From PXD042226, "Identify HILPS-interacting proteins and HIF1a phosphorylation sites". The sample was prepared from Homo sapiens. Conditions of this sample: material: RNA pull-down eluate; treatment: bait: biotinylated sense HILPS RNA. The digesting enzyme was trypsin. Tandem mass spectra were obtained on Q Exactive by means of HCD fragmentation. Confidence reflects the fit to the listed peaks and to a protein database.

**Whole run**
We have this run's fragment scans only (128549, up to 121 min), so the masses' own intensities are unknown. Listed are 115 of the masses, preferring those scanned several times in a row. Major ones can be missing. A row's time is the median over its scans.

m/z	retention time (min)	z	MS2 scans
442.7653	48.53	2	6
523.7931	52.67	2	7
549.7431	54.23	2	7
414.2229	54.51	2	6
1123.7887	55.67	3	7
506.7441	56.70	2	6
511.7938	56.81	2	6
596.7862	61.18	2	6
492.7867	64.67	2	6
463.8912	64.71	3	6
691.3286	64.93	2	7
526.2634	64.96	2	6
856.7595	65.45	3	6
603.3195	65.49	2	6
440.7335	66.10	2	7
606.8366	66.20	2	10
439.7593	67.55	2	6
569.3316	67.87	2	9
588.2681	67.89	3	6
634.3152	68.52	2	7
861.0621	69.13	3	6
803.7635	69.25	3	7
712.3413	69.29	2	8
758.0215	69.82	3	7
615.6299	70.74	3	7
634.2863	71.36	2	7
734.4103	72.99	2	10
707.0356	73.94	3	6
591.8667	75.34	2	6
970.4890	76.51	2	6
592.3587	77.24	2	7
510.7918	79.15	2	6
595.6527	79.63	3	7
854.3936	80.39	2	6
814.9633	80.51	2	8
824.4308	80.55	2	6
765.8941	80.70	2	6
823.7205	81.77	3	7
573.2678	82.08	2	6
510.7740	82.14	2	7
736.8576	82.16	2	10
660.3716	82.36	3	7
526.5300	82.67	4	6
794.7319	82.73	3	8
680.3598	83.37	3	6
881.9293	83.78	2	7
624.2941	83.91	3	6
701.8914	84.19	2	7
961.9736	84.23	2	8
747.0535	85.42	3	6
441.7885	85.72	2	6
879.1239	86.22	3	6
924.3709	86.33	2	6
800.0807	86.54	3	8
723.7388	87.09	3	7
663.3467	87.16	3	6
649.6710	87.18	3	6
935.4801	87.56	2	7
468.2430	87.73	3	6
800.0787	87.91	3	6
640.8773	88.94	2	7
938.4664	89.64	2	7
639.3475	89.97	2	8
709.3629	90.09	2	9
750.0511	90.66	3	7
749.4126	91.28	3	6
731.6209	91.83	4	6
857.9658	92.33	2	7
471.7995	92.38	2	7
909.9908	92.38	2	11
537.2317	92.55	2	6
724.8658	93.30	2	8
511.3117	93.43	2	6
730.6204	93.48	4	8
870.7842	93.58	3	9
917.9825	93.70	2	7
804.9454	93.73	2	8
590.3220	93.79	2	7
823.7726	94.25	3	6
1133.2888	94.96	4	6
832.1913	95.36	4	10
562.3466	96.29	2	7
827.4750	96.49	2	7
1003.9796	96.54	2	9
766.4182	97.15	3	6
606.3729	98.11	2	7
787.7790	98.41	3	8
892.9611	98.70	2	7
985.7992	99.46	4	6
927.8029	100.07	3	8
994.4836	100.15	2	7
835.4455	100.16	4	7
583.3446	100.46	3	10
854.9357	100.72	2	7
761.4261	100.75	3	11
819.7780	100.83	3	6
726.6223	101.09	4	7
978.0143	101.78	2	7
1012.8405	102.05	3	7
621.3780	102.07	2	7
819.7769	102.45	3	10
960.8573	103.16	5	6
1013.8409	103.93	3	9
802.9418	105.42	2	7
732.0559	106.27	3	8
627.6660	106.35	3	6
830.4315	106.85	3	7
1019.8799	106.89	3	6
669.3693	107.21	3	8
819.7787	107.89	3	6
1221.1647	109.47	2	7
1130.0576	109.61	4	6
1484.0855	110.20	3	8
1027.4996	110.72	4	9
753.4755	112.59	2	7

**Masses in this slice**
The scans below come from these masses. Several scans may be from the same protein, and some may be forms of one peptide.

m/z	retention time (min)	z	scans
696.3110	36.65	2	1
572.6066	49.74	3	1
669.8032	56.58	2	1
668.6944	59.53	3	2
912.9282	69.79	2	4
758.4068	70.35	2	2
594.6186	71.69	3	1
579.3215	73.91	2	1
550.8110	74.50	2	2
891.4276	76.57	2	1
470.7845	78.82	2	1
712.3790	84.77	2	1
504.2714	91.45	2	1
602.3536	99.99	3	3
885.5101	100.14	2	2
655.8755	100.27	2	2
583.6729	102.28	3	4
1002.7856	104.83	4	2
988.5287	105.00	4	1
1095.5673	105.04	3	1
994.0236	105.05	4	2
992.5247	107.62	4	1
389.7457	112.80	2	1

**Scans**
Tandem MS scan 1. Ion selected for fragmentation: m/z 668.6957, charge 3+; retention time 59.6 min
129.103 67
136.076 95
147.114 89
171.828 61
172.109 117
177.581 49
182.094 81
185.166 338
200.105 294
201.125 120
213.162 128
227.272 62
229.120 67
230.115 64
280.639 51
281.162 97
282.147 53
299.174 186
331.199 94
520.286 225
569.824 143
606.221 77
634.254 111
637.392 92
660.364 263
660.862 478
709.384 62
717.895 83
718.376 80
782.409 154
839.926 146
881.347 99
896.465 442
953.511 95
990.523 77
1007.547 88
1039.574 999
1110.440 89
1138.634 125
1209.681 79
Explained peaks: 147.11 -> y1, 717.90 -> y13++, 782.41 -> y14++, 839.93 -> y15++, 896.47 -> y16++, 213.16 -> b2, 129.10 -> y1-H2O, 185.17 -> a2
Putative peptide: VILDEGHAIRNPNAQQTK, probability 90%

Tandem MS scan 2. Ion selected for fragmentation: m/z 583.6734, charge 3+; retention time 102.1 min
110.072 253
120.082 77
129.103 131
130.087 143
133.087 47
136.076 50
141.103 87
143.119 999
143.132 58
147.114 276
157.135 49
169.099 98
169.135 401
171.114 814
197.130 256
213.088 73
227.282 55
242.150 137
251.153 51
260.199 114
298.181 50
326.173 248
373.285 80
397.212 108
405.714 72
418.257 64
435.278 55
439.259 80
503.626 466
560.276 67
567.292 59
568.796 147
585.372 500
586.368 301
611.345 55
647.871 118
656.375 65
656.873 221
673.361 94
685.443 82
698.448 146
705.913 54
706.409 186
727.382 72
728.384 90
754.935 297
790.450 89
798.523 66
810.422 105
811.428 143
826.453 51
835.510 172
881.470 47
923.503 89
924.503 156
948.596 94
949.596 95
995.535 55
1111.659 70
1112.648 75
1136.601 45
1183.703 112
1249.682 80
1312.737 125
Explained peaks: 147.11 -> y1, 260.20 -> y2, 373.29 -> y3, 585.37 -> y5, 698.45 -> y6, 835.51 -> y7, 418.26 -> y7++, 948.60 -> y8, 1111.66 -> y9, 656.38 -> y11++, 705.91 -> y12++, 171.11 -> b2, 242.15 -> b3, 129.10 -> y1-H2O, 130.09 -> y1-NH3, 143.12 -> a2, 141.10 -> int. AP-CO, 169.10 -> int. AP, 169.14 -> int. PV-CO, 197.13 -> int. PV, 213.09 -> int. PD, 251.15 -> int. LH, 326.17 -> int. PVQ[+0.9840], 397.21 -> int. APVQ[+0.9840], 439.26 -> int. IPDI, 560.28 -> int. PVQ[+0.9840]AY, 673.36 -> int. PVQ[+0.9840]AYL, 110.07 -> immonium H, 136.08 -> immonium Y, 949.60 -> y8 iso1
Putative peptide: GLAPVQ[+0.9840]AYLHIPDIIK, probability 95%
From: Pyruvate carboxylase, mitochondrial (PC, P11498)

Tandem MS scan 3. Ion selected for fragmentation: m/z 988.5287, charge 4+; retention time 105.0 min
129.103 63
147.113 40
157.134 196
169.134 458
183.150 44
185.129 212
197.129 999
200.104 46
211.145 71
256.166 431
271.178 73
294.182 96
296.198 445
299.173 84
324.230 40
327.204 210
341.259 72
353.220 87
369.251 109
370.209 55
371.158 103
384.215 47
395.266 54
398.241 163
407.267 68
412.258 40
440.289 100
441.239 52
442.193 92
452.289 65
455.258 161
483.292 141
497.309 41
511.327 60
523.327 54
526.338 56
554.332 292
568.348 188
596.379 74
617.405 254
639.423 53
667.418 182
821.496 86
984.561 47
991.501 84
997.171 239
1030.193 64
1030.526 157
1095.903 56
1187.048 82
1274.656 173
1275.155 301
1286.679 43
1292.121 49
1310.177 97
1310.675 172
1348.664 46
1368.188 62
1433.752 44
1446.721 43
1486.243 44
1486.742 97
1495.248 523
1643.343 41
Explained peaks: 147.11 -> y1, 294.18 -> y2, 407.27 -> y3, 617.41 -> y5, 821.50 -> y7, 984.56 -> y8, 1286.68 -> y11, 1433.75 -> y12, 1274.66 -> y22++, 1310.18 -> y23++, 1446.72 -> y26++, 1495.25 -> y27++, 997.17 -> y27+++, 1030.19 -> y28+++, 185.13 -> b2, 256.17 -> b3, 369.25 -> b4, 440.29 -> b5, 511.33 -> b6, 568.35 -> b7, 667.42 -> b8, 129.10 -> y1-H2O, 1486.24 -> y27-H2O++, 1486.74 -> y27-NH3++, 157.13 -> a2, 341.26 -> a4, 639.42 -> a8, 200.10 -> int. AAG, 296.20 -> int. VPV, 299.17 -> int. AAGV, 324.23 -> int. PII, 327.20 -> int. AIAA, 353.22 -> int. GVPV, 371.16 -> int. PGTD, 395.27 -> int. VPVV, 442.19 -> int. PGTDA, 1030.53 -> y28+++ iso1, 1275.16 -> y22++ iso1, 1310.68 -> y23++ iso1
Putative peptide: AIAIAAGVPVVPGTDAPITSLHEAHEFSNTYGFPIIFK, probability 99%
From: Pyruvate carboxylase, mitochondrial (PC, P11498)

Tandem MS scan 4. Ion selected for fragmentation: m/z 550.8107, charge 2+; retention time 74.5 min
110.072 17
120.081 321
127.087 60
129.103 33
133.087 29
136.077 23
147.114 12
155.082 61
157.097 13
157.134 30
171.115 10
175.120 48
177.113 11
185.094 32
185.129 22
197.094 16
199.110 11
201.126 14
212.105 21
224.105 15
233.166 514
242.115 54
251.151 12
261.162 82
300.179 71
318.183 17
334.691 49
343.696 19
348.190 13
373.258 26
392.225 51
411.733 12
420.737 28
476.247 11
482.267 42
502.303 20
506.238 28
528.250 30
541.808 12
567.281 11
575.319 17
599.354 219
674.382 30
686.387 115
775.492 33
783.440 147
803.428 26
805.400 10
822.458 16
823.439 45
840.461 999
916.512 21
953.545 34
Explained peaks: 175.12 -> y1, 373.26 -> y3, 502.30 -> y4, 599.35 -> y5, 300.18 -> y5++, 686.39 -> y6, 343.70 -> y6++, 783.44 -> y7, 392.23 -> y7++, 840.46 -> y8, 420.74 -> y8++, 953.55 -> y9, 261.16 -> b2, 318.18 -> b3, 334.69 -> y6-H2O++, 822.46 -> y8-H2O, 823.44 -> y8-NH3, 411.73 -> y8-H2O++, 233.17 -> a2, 541.81 -> parent-H2O++, 127.09 -> int. GP-CO, 155.08 -> int. GP, 157.10 -> int. PS-CO, 171.12 -> int. IG, 185.09 -> int. PS, 224.11 -> int. GPS-H2O, 242.12 -> int. GPS, 120.08 -> immonium F
Putative peptide: FIGPSPEVVR, probability 99%
From: Pyruvate carboxylase, mitochondrial (PC, P11498)

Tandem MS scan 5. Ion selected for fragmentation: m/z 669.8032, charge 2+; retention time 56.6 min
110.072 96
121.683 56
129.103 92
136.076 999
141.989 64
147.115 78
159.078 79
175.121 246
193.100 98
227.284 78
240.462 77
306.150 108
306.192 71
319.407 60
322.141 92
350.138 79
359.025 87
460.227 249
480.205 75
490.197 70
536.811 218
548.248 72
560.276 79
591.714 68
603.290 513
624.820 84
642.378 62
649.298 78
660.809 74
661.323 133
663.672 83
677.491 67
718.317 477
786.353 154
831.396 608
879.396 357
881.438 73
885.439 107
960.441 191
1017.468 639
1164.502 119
Explained peaks: 175.12 -> y1, 603.29 -> y6, 718.32 -> y7, 831.40 -> y8, 960.44 -> y9, 1017.47 -> y10, 159.08 -> b2, 322.14 -> b3, 1164.50 -> b12, 490.20 -> b5-H2O, 660.81 -> parent-H2O++, 350.14 -> int. YGE, 136.08 -> immonium Y
Putative peptide: TGYGELN[+0.9840]GNAGER, probability 99%
From: FMR1-interacting protein NUFIP2 (NUFIP2, Q7Z417)

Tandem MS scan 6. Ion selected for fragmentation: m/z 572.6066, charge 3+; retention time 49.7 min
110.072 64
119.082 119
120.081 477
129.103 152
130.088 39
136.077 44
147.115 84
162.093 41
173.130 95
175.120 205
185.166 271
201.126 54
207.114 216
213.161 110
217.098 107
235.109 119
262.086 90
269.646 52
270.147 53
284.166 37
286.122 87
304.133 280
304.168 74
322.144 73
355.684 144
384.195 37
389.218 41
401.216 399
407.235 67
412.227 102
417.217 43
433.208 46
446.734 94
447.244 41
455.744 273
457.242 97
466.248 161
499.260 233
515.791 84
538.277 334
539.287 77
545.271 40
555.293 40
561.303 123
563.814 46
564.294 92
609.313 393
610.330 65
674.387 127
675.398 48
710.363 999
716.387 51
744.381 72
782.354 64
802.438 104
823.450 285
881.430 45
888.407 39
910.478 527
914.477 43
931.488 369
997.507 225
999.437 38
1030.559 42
Explained peaks: no assignments
Putative peptide: none found

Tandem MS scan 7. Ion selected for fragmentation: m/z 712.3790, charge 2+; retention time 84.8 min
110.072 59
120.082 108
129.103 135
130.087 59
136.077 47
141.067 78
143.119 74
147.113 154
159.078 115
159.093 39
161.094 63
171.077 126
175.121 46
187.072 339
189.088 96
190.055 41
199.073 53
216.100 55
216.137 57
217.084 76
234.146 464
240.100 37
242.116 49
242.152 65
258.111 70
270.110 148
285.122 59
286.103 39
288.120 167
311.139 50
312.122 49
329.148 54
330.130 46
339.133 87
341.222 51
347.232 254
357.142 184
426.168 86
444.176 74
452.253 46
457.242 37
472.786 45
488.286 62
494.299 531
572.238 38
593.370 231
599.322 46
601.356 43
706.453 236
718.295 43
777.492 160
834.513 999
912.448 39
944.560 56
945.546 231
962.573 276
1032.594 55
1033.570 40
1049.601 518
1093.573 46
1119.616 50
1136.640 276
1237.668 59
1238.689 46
Explained peaks: 147.11 -> y1, 234.15 -> y2, 347.23 -> y3, 494.30 -> y4, 593.37 -> y5, 706.45 -> y6, 777.49 -> y7, 834.51 -> y8, 962.57 -> y9, 1049.60 -> y10, 1136.64 -> y11, 187.07 -> b2, 288.12 -> b3, 129.10 -> y1-H2O, 130.09 -> y1-NH3, 216.14 -> y2-H2O, 944.56 -> y9-H2O, 945.55 -> y9-NH3, 472.79 -> y9-H2O++, 1119.62 -> y11-NH3, 270.11 -> b3-H2O, 357.14 -> b4-H2O, 444.18 -> b5-H2O, 572.24 -> b6-H2O, 912.45 -> b10-H2O, 159.08 -> a2, 161.09 -> int. TS-CO, 171.08 -> int. TS-H2O, 189.09 -> int. TS, 199.07 -> int. DT-H2O, 216.10 -> int. SQ, 217.08 -> int. DT, 242.15 -> int. GAL, 341.22 -> int. GALV, 120.08 -> immonium F
Putative peptide: ADTSSQGALVFLSK, probability 99%
From: FMR1-interacting protein NUFIP2 (NUFIP2, Q7Z417)

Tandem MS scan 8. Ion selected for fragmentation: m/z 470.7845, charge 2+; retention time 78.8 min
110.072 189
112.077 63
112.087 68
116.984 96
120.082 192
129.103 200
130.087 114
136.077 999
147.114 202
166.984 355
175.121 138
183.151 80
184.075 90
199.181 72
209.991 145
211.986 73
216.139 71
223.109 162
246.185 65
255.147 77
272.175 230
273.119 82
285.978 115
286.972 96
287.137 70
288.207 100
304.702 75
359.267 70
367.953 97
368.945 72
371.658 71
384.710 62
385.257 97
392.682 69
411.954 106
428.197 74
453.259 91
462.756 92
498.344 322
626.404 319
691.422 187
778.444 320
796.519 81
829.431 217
Explained peaks: 175.12 -> y1, 272.18 -> y2, 385.26 -> y3, 498.34 -> y4, 626.40 -> y5, 796.52 -> y7, 255.15 -> y2-NH3, 184.08 -> b3-H2O, 112.09 -> immonium R-NH3
Putative peptide: GSGLQLLPR, probability 99%
From: F-box only protein 10 (FBXO10, Q9UK96)

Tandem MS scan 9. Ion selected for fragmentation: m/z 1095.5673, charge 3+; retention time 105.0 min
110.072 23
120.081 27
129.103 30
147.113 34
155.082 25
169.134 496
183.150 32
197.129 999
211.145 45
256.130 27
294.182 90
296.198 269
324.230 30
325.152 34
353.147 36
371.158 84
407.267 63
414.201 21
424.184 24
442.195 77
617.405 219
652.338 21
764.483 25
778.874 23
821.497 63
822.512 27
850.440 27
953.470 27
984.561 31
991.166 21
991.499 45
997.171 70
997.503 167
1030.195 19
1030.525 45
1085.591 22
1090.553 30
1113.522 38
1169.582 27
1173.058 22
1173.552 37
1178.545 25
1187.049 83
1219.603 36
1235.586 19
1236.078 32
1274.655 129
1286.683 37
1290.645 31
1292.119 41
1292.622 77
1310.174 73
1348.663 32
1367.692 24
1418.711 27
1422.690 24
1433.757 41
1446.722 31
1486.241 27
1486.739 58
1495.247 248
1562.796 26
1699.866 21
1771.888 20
Compared with scan 3, this peptide measures about 666.41 Da lighter. Shared peaks include that scan's y11, y12, y22++, y23++, y26++, y27++, y27+++ and y28+++.
Explained peaks: 147.11 -> y1, 294.18 -> y2, 407.27 -> y3, 617.41 -> y5, 821.50 -> y7, 984.56 -> y8, 1286.68 -> y11, 1433.76 -> y12, 1562.80 -> y13, 1699.87 -> y14, 850.44 -> y14++, 1169.58 -> y20++, 1274.66 -> y22++, 1310.17 -> y23++, 1367.69 -> y24++, 1446.72 -> y26++, 1495.25 -> y27++, 997.17 -> y27+++, 1030.20 -> y28+++, 197.13 -> b2, 296.20 -> b3, 129.10 -> y1-H2O, 1486.24 -> y27-H2O++, 1486.74 -> y27-NH3++, 169.13 -> a2, 155.08 -> int. PG, 183.15 -> int. PI-CO, 211.15 -> int. PI, 256.13 -> int. PGT, 324.23 -> int. PII, 371.16 -> int. PGTD, 442.20 -> int. PGTDA, 110.07 -> immonium H, 120.08 -> immonium F, 997.50 -> y27+++ iso1, 1030.53 -> y28+++ iso1
Putative peptide: PVVPGTDAPITSLHEAHEFSNTYGFPIIFK, probability 99%
From: Pyruvate carboxylase, mitochondrial (PC, P11498)

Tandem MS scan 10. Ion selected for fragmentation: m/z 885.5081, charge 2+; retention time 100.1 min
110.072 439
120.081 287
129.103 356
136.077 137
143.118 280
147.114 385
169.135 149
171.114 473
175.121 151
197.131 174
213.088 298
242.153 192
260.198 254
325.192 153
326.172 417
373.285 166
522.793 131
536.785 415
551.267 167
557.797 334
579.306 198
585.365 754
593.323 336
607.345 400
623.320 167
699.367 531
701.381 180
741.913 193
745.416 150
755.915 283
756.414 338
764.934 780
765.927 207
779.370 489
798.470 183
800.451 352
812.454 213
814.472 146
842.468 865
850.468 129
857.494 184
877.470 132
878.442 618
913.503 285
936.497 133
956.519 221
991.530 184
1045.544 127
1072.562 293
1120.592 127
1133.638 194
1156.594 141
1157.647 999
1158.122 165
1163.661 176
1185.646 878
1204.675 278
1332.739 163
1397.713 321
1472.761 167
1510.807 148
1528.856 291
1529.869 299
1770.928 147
Explained peaks: no assignments
Putative peptide: not identified

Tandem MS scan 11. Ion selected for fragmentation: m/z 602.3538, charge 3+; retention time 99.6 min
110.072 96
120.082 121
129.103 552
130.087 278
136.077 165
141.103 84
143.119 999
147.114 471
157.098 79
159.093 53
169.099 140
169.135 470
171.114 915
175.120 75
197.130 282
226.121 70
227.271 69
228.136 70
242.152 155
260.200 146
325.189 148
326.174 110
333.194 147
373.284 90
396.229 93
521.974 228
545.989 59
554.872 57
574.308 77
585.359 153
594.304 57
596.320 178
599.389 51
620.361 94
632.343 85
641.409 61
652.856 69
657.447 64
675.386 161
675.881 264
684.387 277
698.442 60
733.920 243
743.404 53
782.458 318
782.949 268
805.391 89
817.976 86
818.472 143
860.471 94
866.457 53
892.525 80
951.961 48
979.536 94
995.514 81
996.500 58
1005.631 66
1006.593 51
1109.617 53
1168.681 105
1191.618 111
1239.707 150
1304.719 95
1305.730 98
Relative to scan 2, this peptide measures about 56.04 Da heavier. Recurring here: scan 2's b2, b3, y1, y2, y3, y5 and y6. Moved by the same mass, divided by the ion's charge: scan 2's y11++ to 684.39, y12++ to 733.92.
Explained peaks: 147.11 -> y1, 260.20 -> y2, 373.28 -> y3, 585.36 -> y5, 698.44 -> y6, 892.53 -> y7, 1168.68 -> y9, 1239.71 -> y10, 620.36 -> y10++, 684.39 -> y11++, 733.92 -> y12++, 782.46 -> y13++, 521.97 -> y13+++, 817.98 -> y14++, 171.11 -> b2, 242.15 -> b3, 129.10 -> y1-H2O, 130.09 -> y1-NH3, 675.39 -> y11-H2O++, 675.88 -> y11-NH3++, 143.12 -> a2, 141.10 -> int. AP-CO, 169.10 -> int. AP, 169.14 -> int. PV-CO, 197.13 -> int. PV, 228.14 -> int. VQ, 325.19 -> int. PVQ, 326.17 -> int. IPD, 396.23 -> int. APVQ, 110.07 -> immonium H, 136.08 -> immonium Y, 818.47 -> y14++ iso1
Putative peptide: GLAPVQAYLH[+57.0215]IPDIIK, probability 90%
From: Pyruvate carboxylase, mitochondrial (PC, P11498)

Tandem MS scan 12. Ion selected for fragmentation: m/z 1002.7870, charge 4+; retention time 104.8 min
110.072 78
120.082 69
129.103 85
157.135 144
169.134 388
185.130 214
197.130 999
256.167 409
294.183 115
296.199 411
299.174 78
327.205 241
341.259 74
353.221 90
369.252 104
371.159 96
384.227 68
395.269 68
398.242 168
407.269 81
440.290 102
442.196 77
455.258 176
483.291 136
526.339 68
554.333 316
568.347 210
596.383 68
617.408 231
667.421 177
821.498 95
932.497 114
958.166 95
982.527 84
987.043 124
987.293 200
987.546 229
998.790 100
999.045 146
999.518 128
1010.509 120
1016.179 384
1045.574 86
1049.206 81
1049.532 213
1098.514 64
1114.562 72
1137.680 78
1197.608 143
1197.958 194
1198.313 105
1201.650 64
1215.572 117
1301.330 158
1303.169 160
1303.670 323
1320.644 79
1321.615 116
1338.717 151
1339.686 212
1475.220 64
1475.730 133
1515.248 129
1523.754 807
Explained peaks: 294.18 -> y2, 407.27 -> y3, 617.41 -> y5, 821.50 -> y7, 1303.17 -> y22++, 1523.75 -> y27++, 1016.18 -> y27+++, 1049.21 -> y28+++, 185.13 -> b2, 256.17 -> b3, 369.25 -> b4, 440.29 -> b5, 568.35 -> b7, 667.42 -> b8, 129.10 -> y1-H2O, 1515.25 -> y27-NH3++, 157.14 -> a2, 341.26 -> a4, 296.20 -> int. VPV, 299.17 -> int. AAGV, 327.21 -> int. AIAA, 353.22 -> int. GVPV, 371.16 -> int. PGTD, 395.27 -> int. VPVV, 442.20 -> int. PGTDA, 110.07 -> immonium H, 120.08 -> immonium F, 1049.53 -> y28+++ iso1, 1303.67 -> y22++ iso1
Putative peptide: AIAIAAGVPVVPGTDAPITSLHEAH[+57.0215]EFSNTYGFPIIFK, probability 10% / AIAIAAGVPVVPGTDAPITSLH[+57.0215]EAHEFSNTYGFPIIFK, probability 10% / AIAIAAGVPVVPGTDAPITSLHEAHE[+57.0215]FSNTYGFPIIFK, probability 5% / AIAIAAGVPVVPGTDAPITSLHE[+57.0215]AHEFSNTYGFPIIFK, probability 5%
From: Pyruvate carboxylase, mitochondrial (PC, P11498), if the peptide is right

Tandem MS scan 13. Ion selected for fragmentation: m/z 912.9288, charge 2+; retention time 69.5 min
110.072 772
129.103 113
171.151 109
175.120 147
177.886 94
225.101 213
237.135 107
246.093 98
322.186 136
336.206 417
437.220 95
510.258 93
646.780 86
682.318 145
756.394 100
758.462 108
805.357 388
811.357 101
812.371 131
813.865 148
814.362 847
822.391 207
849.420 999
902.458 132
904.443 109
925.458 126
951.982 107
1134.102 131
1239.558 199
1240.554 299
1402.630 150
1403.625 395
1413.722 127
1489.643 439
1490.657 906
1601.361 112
Explained peaks: 175.12 -> y1, 682.32 -> y5, 811.36 -> y6, 1239.56 -> y9, 1402.63 -> y10, 1489.64 -> y11, 813.87 -> y12++, 336.21 -> b3, 805.36 -> y12-NH3++, 171.15 -> a2, 110.07 -> immonium H, 1240.55 -> y9 iso1
Putative peptide: VVHSYEE[+57.0215]LEENYTR, probability 35% / VVHSYE[+57.0215]ELEENYTR, probability 30%
From: Pyruvate carboxylase, mitochondrial (PC, P11498), if the peptide is right

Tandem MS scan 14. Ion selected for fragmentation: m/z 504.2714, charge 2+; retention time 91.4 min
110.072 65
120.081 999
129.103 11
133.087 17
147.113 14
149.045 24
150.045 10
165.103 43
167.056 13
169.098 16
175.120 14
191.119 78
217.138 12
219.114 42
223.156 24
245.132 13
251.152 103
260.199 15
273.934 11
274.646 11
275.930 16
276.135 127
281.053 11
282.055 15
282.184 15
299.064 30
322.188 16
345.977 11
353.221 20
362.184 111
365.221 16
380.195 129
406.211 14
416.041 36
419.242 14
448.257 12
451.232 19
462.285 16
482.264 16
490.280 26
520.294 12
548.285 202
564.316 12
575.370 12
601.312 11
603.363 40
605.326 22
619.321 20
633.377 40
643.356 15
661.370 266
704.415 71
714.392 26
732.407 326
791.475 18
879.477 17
Explained peaks: 147.11 -> y1, 490.28 -> y4, 879.48 -> y7, 276.14 -> b2, 619.32 -> b5, 732.41 -> b6, 129.10 -> y1-H2O, 601.31 -> y5-H2O, 714.39 -> b6-H2O, 120.08 -> immonium F
Putative peptide: QFLETIEK, probability 90%
From: Phosducin (PDC, P20941)

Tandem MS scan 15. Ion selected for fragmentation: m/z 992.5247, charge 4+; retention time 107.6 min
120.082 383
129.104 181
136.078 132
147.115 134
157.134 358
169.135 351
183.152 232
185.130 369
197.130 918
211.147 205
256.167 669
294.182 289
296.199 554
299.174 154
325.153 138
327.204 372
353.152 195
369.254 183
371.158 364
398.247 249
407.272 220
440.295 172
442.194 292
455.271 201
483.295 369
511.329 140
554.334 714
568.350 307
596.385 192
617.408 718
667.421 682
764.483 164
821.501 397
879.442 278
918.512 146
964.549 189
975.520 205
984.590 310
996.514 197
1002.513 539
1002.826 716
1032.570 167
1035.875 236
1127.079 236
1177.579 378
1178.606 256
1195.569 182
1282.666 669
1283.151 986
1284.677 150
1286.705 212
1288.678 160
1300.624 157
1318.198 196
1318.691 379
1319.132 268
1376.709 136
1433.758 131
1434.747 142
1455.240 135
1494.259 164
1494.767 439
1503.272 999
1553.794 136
Explained peaks: 147.12 -> y1, 294.18 -> y2, 407.27 -> y3, 617.41 -> y5, 764.48 -> y6, 821.50 -> y7, 1286.71 -> y11, 1433.76 -> y12, 1127.08 -> y19++, 1177.58 -> y20++, 1282.67 -> y22++, 1318.20 -> y23++, 1503.27 -> y27++, 1002.51 -> y27+++, 185.13 -> b2, 256.17 -> b3, 369.25 -> b4, 440.30 -> b5, 511.33 -> b6, 568.35 -> b7, 667.42 -> b8, 129.10 -> y1-H2O, 1494.26 -> y27-H2O++, 1494.77 -> y27-NH3++, 157.13 -> a2, 296.20 -> int. VPV, 299.17 -> int. AAGV, 327.20 -> int. AIAA, 371.16 -> int. PGTD, 120.08 -> immonium F, 136.08 -> immonium Y, 1318.69 -> y23++ iso1
Putative peptide: AIAIAAGVPVVPGTDAPITSLH[+15.9949]EAHEFSNTYGFPIIFK, probability 20% / AIAIAAGVPVVPGTDAPITSLHEAH[+15.9949]EFSNTYGFPIIFK, probability 20%
From: Pyruvate carboxylase, mitochondrial (PC, P11498), if the peptide is right

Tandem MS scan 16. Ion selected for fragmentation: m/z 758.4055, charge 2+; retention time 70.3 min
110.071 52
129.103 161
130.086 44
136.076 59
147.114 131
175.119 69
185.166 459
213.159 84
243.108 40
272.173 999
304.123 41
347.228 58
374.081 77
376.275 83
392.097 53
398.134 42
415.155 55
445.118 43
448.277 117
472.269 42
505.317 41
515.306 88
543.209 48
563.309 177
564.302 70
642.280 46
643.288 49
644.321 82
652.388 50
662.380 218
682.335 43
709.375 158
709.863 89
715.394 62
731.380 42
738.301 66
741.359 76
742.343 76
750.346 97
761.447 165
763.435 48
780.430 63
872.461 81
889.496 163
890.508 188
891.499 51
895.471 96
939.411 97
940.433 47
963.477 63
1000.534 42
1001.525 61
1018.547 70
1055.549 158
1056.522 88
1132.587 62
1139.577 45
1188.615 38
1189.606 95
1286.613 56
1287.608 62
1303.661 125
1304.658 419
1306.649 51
Explained peaks: 147.11 -> y1, 347.23 -> y3, 448.28 -> y4, 563.31 -> y5, 662.38 -> y6, 761.45 -> y7, 889.50 -> y8, 1018.55 -> y9, 1132.59 -> y10, 1189.61 -> y11, 1303.66 -> y12, 213.16 -> b2, 129.10 -> y1-H2O, 130.09 -> y1-NH3, 872.46 -> y8-NH3, 1000.53 -> y9-H2O, 1001.53 -> y9-NH3, 1286.61 -> y12-NH3, 185.17 -> a2, 415.16 -> int. NGNQ[+0.9840], 1287.61 -> y12-NH3 iso1
Putative peptide: VLNGNQ[+0.9840]QVVDTSLK, probability 85% / VLNGNQQ[+0.9840]VVDTSLK, probability 5% / VLNGN[+0.9840]QQVVDTSLK, probability 5%
From: FMR1-interacting protein NUFIP2 (NUFIP2, Q7Z417)

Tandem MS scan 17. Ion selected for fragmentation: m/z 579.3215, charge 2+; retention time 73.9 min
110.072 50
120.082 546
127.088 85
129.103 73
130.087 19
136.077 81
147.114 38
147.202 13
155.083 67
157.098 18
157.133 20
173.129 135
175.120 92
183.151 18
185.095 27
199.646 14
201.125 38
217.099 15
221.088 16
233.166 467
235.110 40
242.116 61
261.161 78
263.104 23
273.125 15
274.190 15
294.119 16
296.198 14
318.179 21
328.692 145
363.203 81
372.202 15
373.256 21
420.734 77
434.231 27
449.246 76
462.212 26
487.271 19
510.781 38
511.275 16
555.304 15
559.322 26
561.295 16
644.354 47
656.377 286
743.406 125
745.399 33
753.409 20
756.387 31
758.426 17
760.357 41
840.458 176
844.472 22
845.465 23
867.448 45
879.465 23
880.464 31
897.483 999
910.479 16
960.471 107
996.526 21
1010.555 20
Compared with scan 4, the neutral mass is about 57.02 Da heavier. The peaks in common include that scan's b2, b3, y1 and y3. Shifted by that mass, divided by the ion's charge: scan 4's y4 to 559.32, y5 to 656.38, y5++ to 328.69, y6 to 743.41, y6++ to 372.20.
Explained peaks: 175.12 -> y1, 274.19 -> y2, 373.26 -> y3, 559.32 -> y4, 656.38 -> y5, 328.69 -> y5++, 743.41 -> y6, 372.20 -> y6++, 840.46 -> y7, 420.73 -> y7++, 897.48 -> y8, 449.25 -> y8++, 1010.56 -> y9, 261.16 -> b2, 318.18 -> b3, 363.20 -> y6-H2O++, 879.47 -> y8-H2O, 880.46 -> y8-NH3, 233.17 -> a2, 127.09 -> int. GP-CO, 155.08 -> int. GP, 157.10 -> int. PS-CO, 185.10 -> int. PS, 242.12 -> int. GPS, 120.08 -> immonium F
Putative peptide: FIGPSPE[+57.0215]VVR, probability 90%
From: Pyruvate carboxylase, mitochondrial (PC, P11498)

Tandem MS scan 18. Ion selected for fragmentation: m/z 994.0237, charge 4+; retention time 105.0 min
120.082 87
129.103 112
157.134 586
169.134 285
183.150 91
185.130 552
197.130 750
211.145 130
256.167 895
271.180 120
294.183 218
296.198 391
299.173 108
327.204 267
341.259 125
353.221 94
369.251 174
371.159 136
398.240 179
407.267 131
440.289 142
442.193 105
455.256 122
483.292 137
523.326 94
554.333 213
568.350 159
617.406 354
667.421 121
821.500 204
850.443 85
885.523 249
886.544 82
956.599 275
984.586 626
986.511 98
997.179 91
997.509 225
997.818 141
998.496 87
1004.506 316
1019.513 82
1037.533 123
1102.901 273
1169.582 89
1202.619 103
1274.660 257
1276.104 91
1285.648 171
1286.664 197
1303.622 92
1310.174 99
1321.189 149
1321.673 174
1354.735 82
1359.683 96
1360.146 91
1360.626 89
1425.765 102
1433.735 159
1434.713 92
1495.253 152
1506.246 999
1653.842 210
Compared with scan 3, this peptide measures about 21.98 Da heavier. Recurring here: scan 3's y2, y3, y5, y7, y11, y12, y22++ and y23++. Shifted by that mass, divided by the ion's charge: scan 3's y27++ to 1506.25, y27+++ to 1004.51, y28+++ to 1037.53.
Explained peaks: 294.18 -> y2, 407.27 -> y3, 617.41 -> y5, 821.50 -> y7, 1286.66 -> y11, 1433.74 -> y12, 850.44 -> y14++, 1169.58 -> y20++, 1274.66 -> y22++, 1310.17 -> y23++, 1506.25 -> y27++, 1004.51 -> y27+++, 1037.53 -> y28+++, 1653.84 -> y30++, 1102.90 -> y30+++, 185.13 -> b2, 256.17 -> b3, 369.25 -> b4, 440.29 -> b5, 568.35 -> b7, 667.42 -> b8, 1354.74 -> b15, 1425.77 -> b16, 1495.25 -> b30++, 997.18 -> b30+++, 129.10 -> y1-H2O, 157.13 -> a2, 341.26 -> a4, 169.13 -> int. VP-CO, 183.15 -> int. PI-CO, 197.13 -> int. VP, 211.15 -> int. PI, 296.20 -> int. VPV, 299.17 -> int. AAGV, 327.20 -> int. AIAA, 353.22 -> int. GVPV, 120.08 -> immonium F, 997.51 -> b30+++ iso1
Putative peptide: AIAIAAGVPVVPGTDAPITSLHEAHEFSNTYGFPIIFK with a sodium ion in place of a proton (+21.982 Da); the site is not settled, probability 90%
From: Pyruvate carboxylase, mitochondrial (PC, P11498)

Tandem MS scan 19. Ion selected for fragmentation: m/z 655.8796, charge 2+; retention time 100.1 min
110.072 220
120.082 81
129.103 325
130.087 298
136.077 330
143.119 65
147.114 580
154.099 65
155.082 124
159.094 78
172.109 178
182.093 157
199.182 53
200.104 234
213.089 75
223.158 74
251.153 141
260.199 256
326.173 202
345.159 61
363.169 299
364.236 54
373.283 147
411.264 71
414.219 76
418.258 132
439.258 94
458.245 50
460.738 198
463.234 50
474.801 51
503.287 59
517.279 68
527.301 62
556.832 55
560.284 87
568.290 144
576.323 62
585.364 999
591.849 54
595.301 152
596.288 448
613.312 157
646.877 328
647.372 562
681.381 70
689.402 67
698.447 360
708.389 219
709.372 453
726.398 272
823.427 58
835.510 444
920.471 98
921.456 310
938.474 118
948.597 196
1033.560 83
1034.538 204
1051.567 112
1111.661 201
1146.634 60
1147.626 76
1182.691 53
Against scan 11, this peptide measures about 494.29 Da lighter. Recurring here: scan 11's y1, y2, y3, y5 and y6.
Explained peaks: 147.11 -> y1, 260.20 -> y2, 373.28 -> y3, 585.36 -> y5, 698.45 -> y6, 835.51 -> y7, 418.26 -> y7++, 948.60 -> y8, 474.80 -> y8++, 1111.66 -> y9, 1182.69 -> y10, 591.85 -> y10++, 200.10 -> b2, 363.17 -> b3, 613.31 -> b5, 726.40 -> b6, 938.47 -> b8, 1051.57 -> b9, 129.10 -> y1-H2O, 130.09 -> y1-NH3, 182.09 -> b2-H2O, 345.16 -> b3-H2O, 458.25 -> b4-H2O, 595.30 -> b5-H2O, 596.29 -> b5-NH3, 708.39 -> b6-H2O, 709.37 -> b6-NH3, 920.47 -> b8-H2O, 921.46 -> b8-NH3, 460.74 -> b8-H2O++, 1033.56 -> b9-H2O, 1034.54 -> b9-NH3, 517.28 -> b9-H2O++, 1146.63 -> b10-H2O, 1147.63 -> b10-NH3, 172.11 -> a2, 646.88 -> parent-H2O++, 647.37 -> parent-NH3++, 213.09 -> int. PD, 223.16 -> int. LH-CO, 251.15 -> int. LH, 326.17 -> int. IPD, 364.24 -> int. LHI, 414.22 -> int. YLH, 439.26 -> int. IPDI, 463.23 -> int. HIPD, 527.30 -> int. YLHI, 110.07 -> immonium H, 136.08 -> immonium Y
Putative peptide: QAYLHIPDIIK, probability 99%
From: Pyruvate carboxylase, mitochondrial (PC, P11498)

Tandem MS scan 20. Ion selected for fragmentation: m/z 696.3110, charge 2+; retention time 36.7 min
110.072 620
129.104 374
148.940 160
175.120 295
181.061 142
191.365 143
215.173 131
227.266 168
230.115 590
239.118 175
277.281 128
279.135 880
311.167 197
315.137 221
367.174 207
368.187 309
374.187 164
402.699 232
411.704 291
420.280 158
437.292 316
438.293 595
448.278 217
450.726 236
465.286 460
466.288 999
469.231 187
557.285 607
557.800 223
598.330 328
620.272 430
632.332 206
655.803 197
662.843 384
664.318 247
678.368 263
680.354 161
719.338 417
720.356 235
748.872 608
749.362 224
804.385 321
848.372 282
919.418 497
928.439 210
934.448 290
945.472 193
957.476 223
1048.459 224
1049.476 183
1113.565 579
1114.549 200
Explained peaks: 175.12 -> y1, 620.27 -> y6, 719.34 -> y7, 848.37 -> y8, 919.42 -> y9, 1048.46 -> y10
Putative peptide: AGSQEAEVGSDGER, probability 90%
From: F-box only protein 10 (FBXO10, Q9UK96)

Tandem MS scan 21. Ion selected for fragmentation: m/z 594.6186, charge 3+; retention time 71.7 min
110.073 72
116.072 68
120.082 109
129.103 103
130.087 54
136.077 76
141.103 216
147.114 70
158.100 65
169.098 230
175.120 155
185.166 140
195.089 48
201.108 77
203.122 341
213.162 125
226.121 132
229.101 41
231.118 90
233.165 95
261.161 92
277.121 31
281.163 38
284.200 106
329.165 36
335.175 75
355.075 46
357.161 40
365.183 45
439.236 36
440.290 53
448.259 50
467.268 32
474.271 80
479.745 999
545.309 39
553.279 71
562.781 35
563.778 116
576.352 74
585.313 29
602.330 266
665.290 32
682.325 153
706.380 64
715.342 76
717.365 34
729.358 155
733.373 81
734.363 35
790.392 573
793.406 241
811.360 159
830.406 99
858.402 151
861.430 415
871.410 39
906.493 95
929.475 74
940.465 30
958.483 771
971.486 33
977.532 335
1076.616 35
Explained peaks: 175.12 -> y1, 439.24 -> y3, 553.28 -> y4, 682.33 -> y5, 811.36 -> y6, 729.36 -> b6, 365.18 -> b6++, 858.40 -> b7, 971.49 -> b8, 665.29 -> y5-NH3, 830.41 -> a7, 110.07 -> immonium H, 136.08 -> immonium Y
Putative peptide: VVHSYE[+14.0157]ELEENYTR, probability 30%
From: Pyruvate carboxylase, mitochondrial (PC, P11498), if the peptide is right

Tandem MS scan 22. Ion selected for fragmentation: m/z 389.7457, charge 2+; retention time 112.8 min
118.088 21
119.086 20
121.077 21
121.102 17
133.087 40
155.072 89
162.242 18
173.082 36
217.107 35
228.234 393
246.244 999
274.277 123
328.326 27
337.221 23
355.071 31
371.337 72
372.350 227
Explained peaks: no assignments
Putative peptide: no reliable match

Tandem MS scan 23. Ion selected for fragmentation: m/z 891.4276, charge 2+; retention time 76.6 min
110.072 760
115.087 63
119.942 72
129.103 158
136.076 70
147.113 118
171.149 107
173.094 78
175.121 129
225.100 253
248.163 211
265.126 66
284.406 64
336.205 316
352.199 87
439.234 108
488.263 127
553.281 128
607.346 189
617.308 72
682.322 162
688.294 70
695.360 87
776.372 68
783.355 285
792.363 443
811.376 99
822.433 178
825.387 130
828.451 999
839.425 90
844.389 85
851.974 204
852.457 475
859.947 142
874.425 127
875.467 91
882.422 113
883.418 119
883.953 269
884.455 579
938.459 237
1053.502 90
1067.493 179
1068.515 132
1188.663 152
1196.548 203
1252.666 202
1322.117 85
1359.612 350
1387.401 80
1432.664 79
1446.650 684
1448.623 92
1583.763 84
Explained peaks: 175.12 -> y1, 439.23 -> y3, 553.28 -> y4, 682.32 -> y5, 825.39 -> y6, 938.46 -> y7, 1067.49 -> y8, 1196.55 -> y9, 1359.61 -> y10, 1446.65 -> y11, 792.36 -> y12++, 336.21 -> b3, 844.39 -> b7, 783.36 -> y12-H2O++, 171.15 -> a2, 882.42 -> parent-H2O++, 225.10 -> int. HS, 110.07 -> immonium H, 136.08 -> immonium Y
Putative peptide: VVHSYEELE[+14.0157]ENYTR, probability 85%
From: Pyruvate carboxylase, mitochondrial (PC, P11498)

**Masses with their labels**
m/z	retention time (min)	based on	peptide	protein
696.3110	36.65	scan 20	AGSQEAEVGSDGER	FBXO10
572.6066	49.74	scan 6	unlabelled	-
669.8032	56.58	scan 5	TGYGELN[+0.9840]GNAGER	NUFIP2
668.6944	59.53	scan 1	VILDEGHAIRNPNAQQTK	-
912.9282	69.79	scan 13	VVHSYEE[+57.0215]LEENYTR (only a guess)	PC, if the peptide is right
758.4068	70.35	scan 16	VLNGNQ[+0.9840]QVVDTSLK (site uncertain)	NUFIP2
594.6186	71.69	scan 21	VVHSYE[+14.0157]ELEENYTR (only a guess)	PC, if the peptide is right
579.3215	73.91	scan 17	FIGPSPE[+57.0215]VVR	PC
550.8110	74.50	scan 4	FIGPSPEVVR	PC
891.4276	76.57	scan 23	VVHSYEELE[+14.0157]ENYTR	PC
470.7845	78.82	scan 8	GSGLQLLPR	FBXO10
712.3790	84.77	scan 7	ADTSSQGALVFLSK	NUFIP2
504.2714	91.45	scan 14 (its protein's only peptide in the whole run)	QFLETIEK	PDC (rests on one peptide)
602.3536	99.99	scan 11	GLAPVQAYLH[+57.0215]IPDIIK	PC
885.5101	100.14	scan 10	unlabelled	-
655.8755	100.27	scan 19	QAYLHIPDIIK	PC
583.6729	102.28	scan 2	GLAPVQ[+0.9840]AYLHIPDIIK	PC
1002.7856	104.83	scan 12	AIAIAAGVPVVPGTDAPITSLHEAH[+57.0215]EFSNTYGFPIIFK (only a guess)	PC, if the peptide is right
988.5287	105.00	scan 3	AIAIAAGVPVVPGTDAPITSLHEAHEFSNTYGFPIIFK	PC
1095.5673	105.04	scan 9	PVVPGTDAPITSLHEAHEFSNTYGFPIIFK	PC
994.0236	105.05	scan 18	AIAIAAGVPVVPGTDAPITSLHEAHEFSNTYGFPIIFK with a sodium ion in place of a proton (+21.982 Da) (unlocalised)	PC
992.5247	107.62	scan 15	AIAIAAGVPVVPGTDAPITSLH[+15.9949]EAHEFSNTYGFPIIFK (only a guess)	PC, if the peptide is right
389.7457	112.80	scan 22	unlabelled	-

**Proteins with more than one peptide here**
- Scans 2, 3, 4, 9, 11, 17, 18, 19 and 23: 6 peptides of Pyruvate carboxylase, mitochondrial (PC, P11498). These scans cover residues 89-104, 138-147, 157-194 and 206-219 of its 1178 residues. Scans 12, 13, 15 and 21 may belong here too.
- Scans 5, 7 and 16: 3 peptides of FMR1-interacting protein NUFIP2 (NUFIP2, Q7Z417). These scans cover residues 92-104, 123-136 and 604-617 of its 695 residues.
- Scans 8 and 20: 2 peptides of F-box only protein 10 (FBXO10, Q9UK96). These scans cover residues 333-346 and 826-834 of its 956 residues.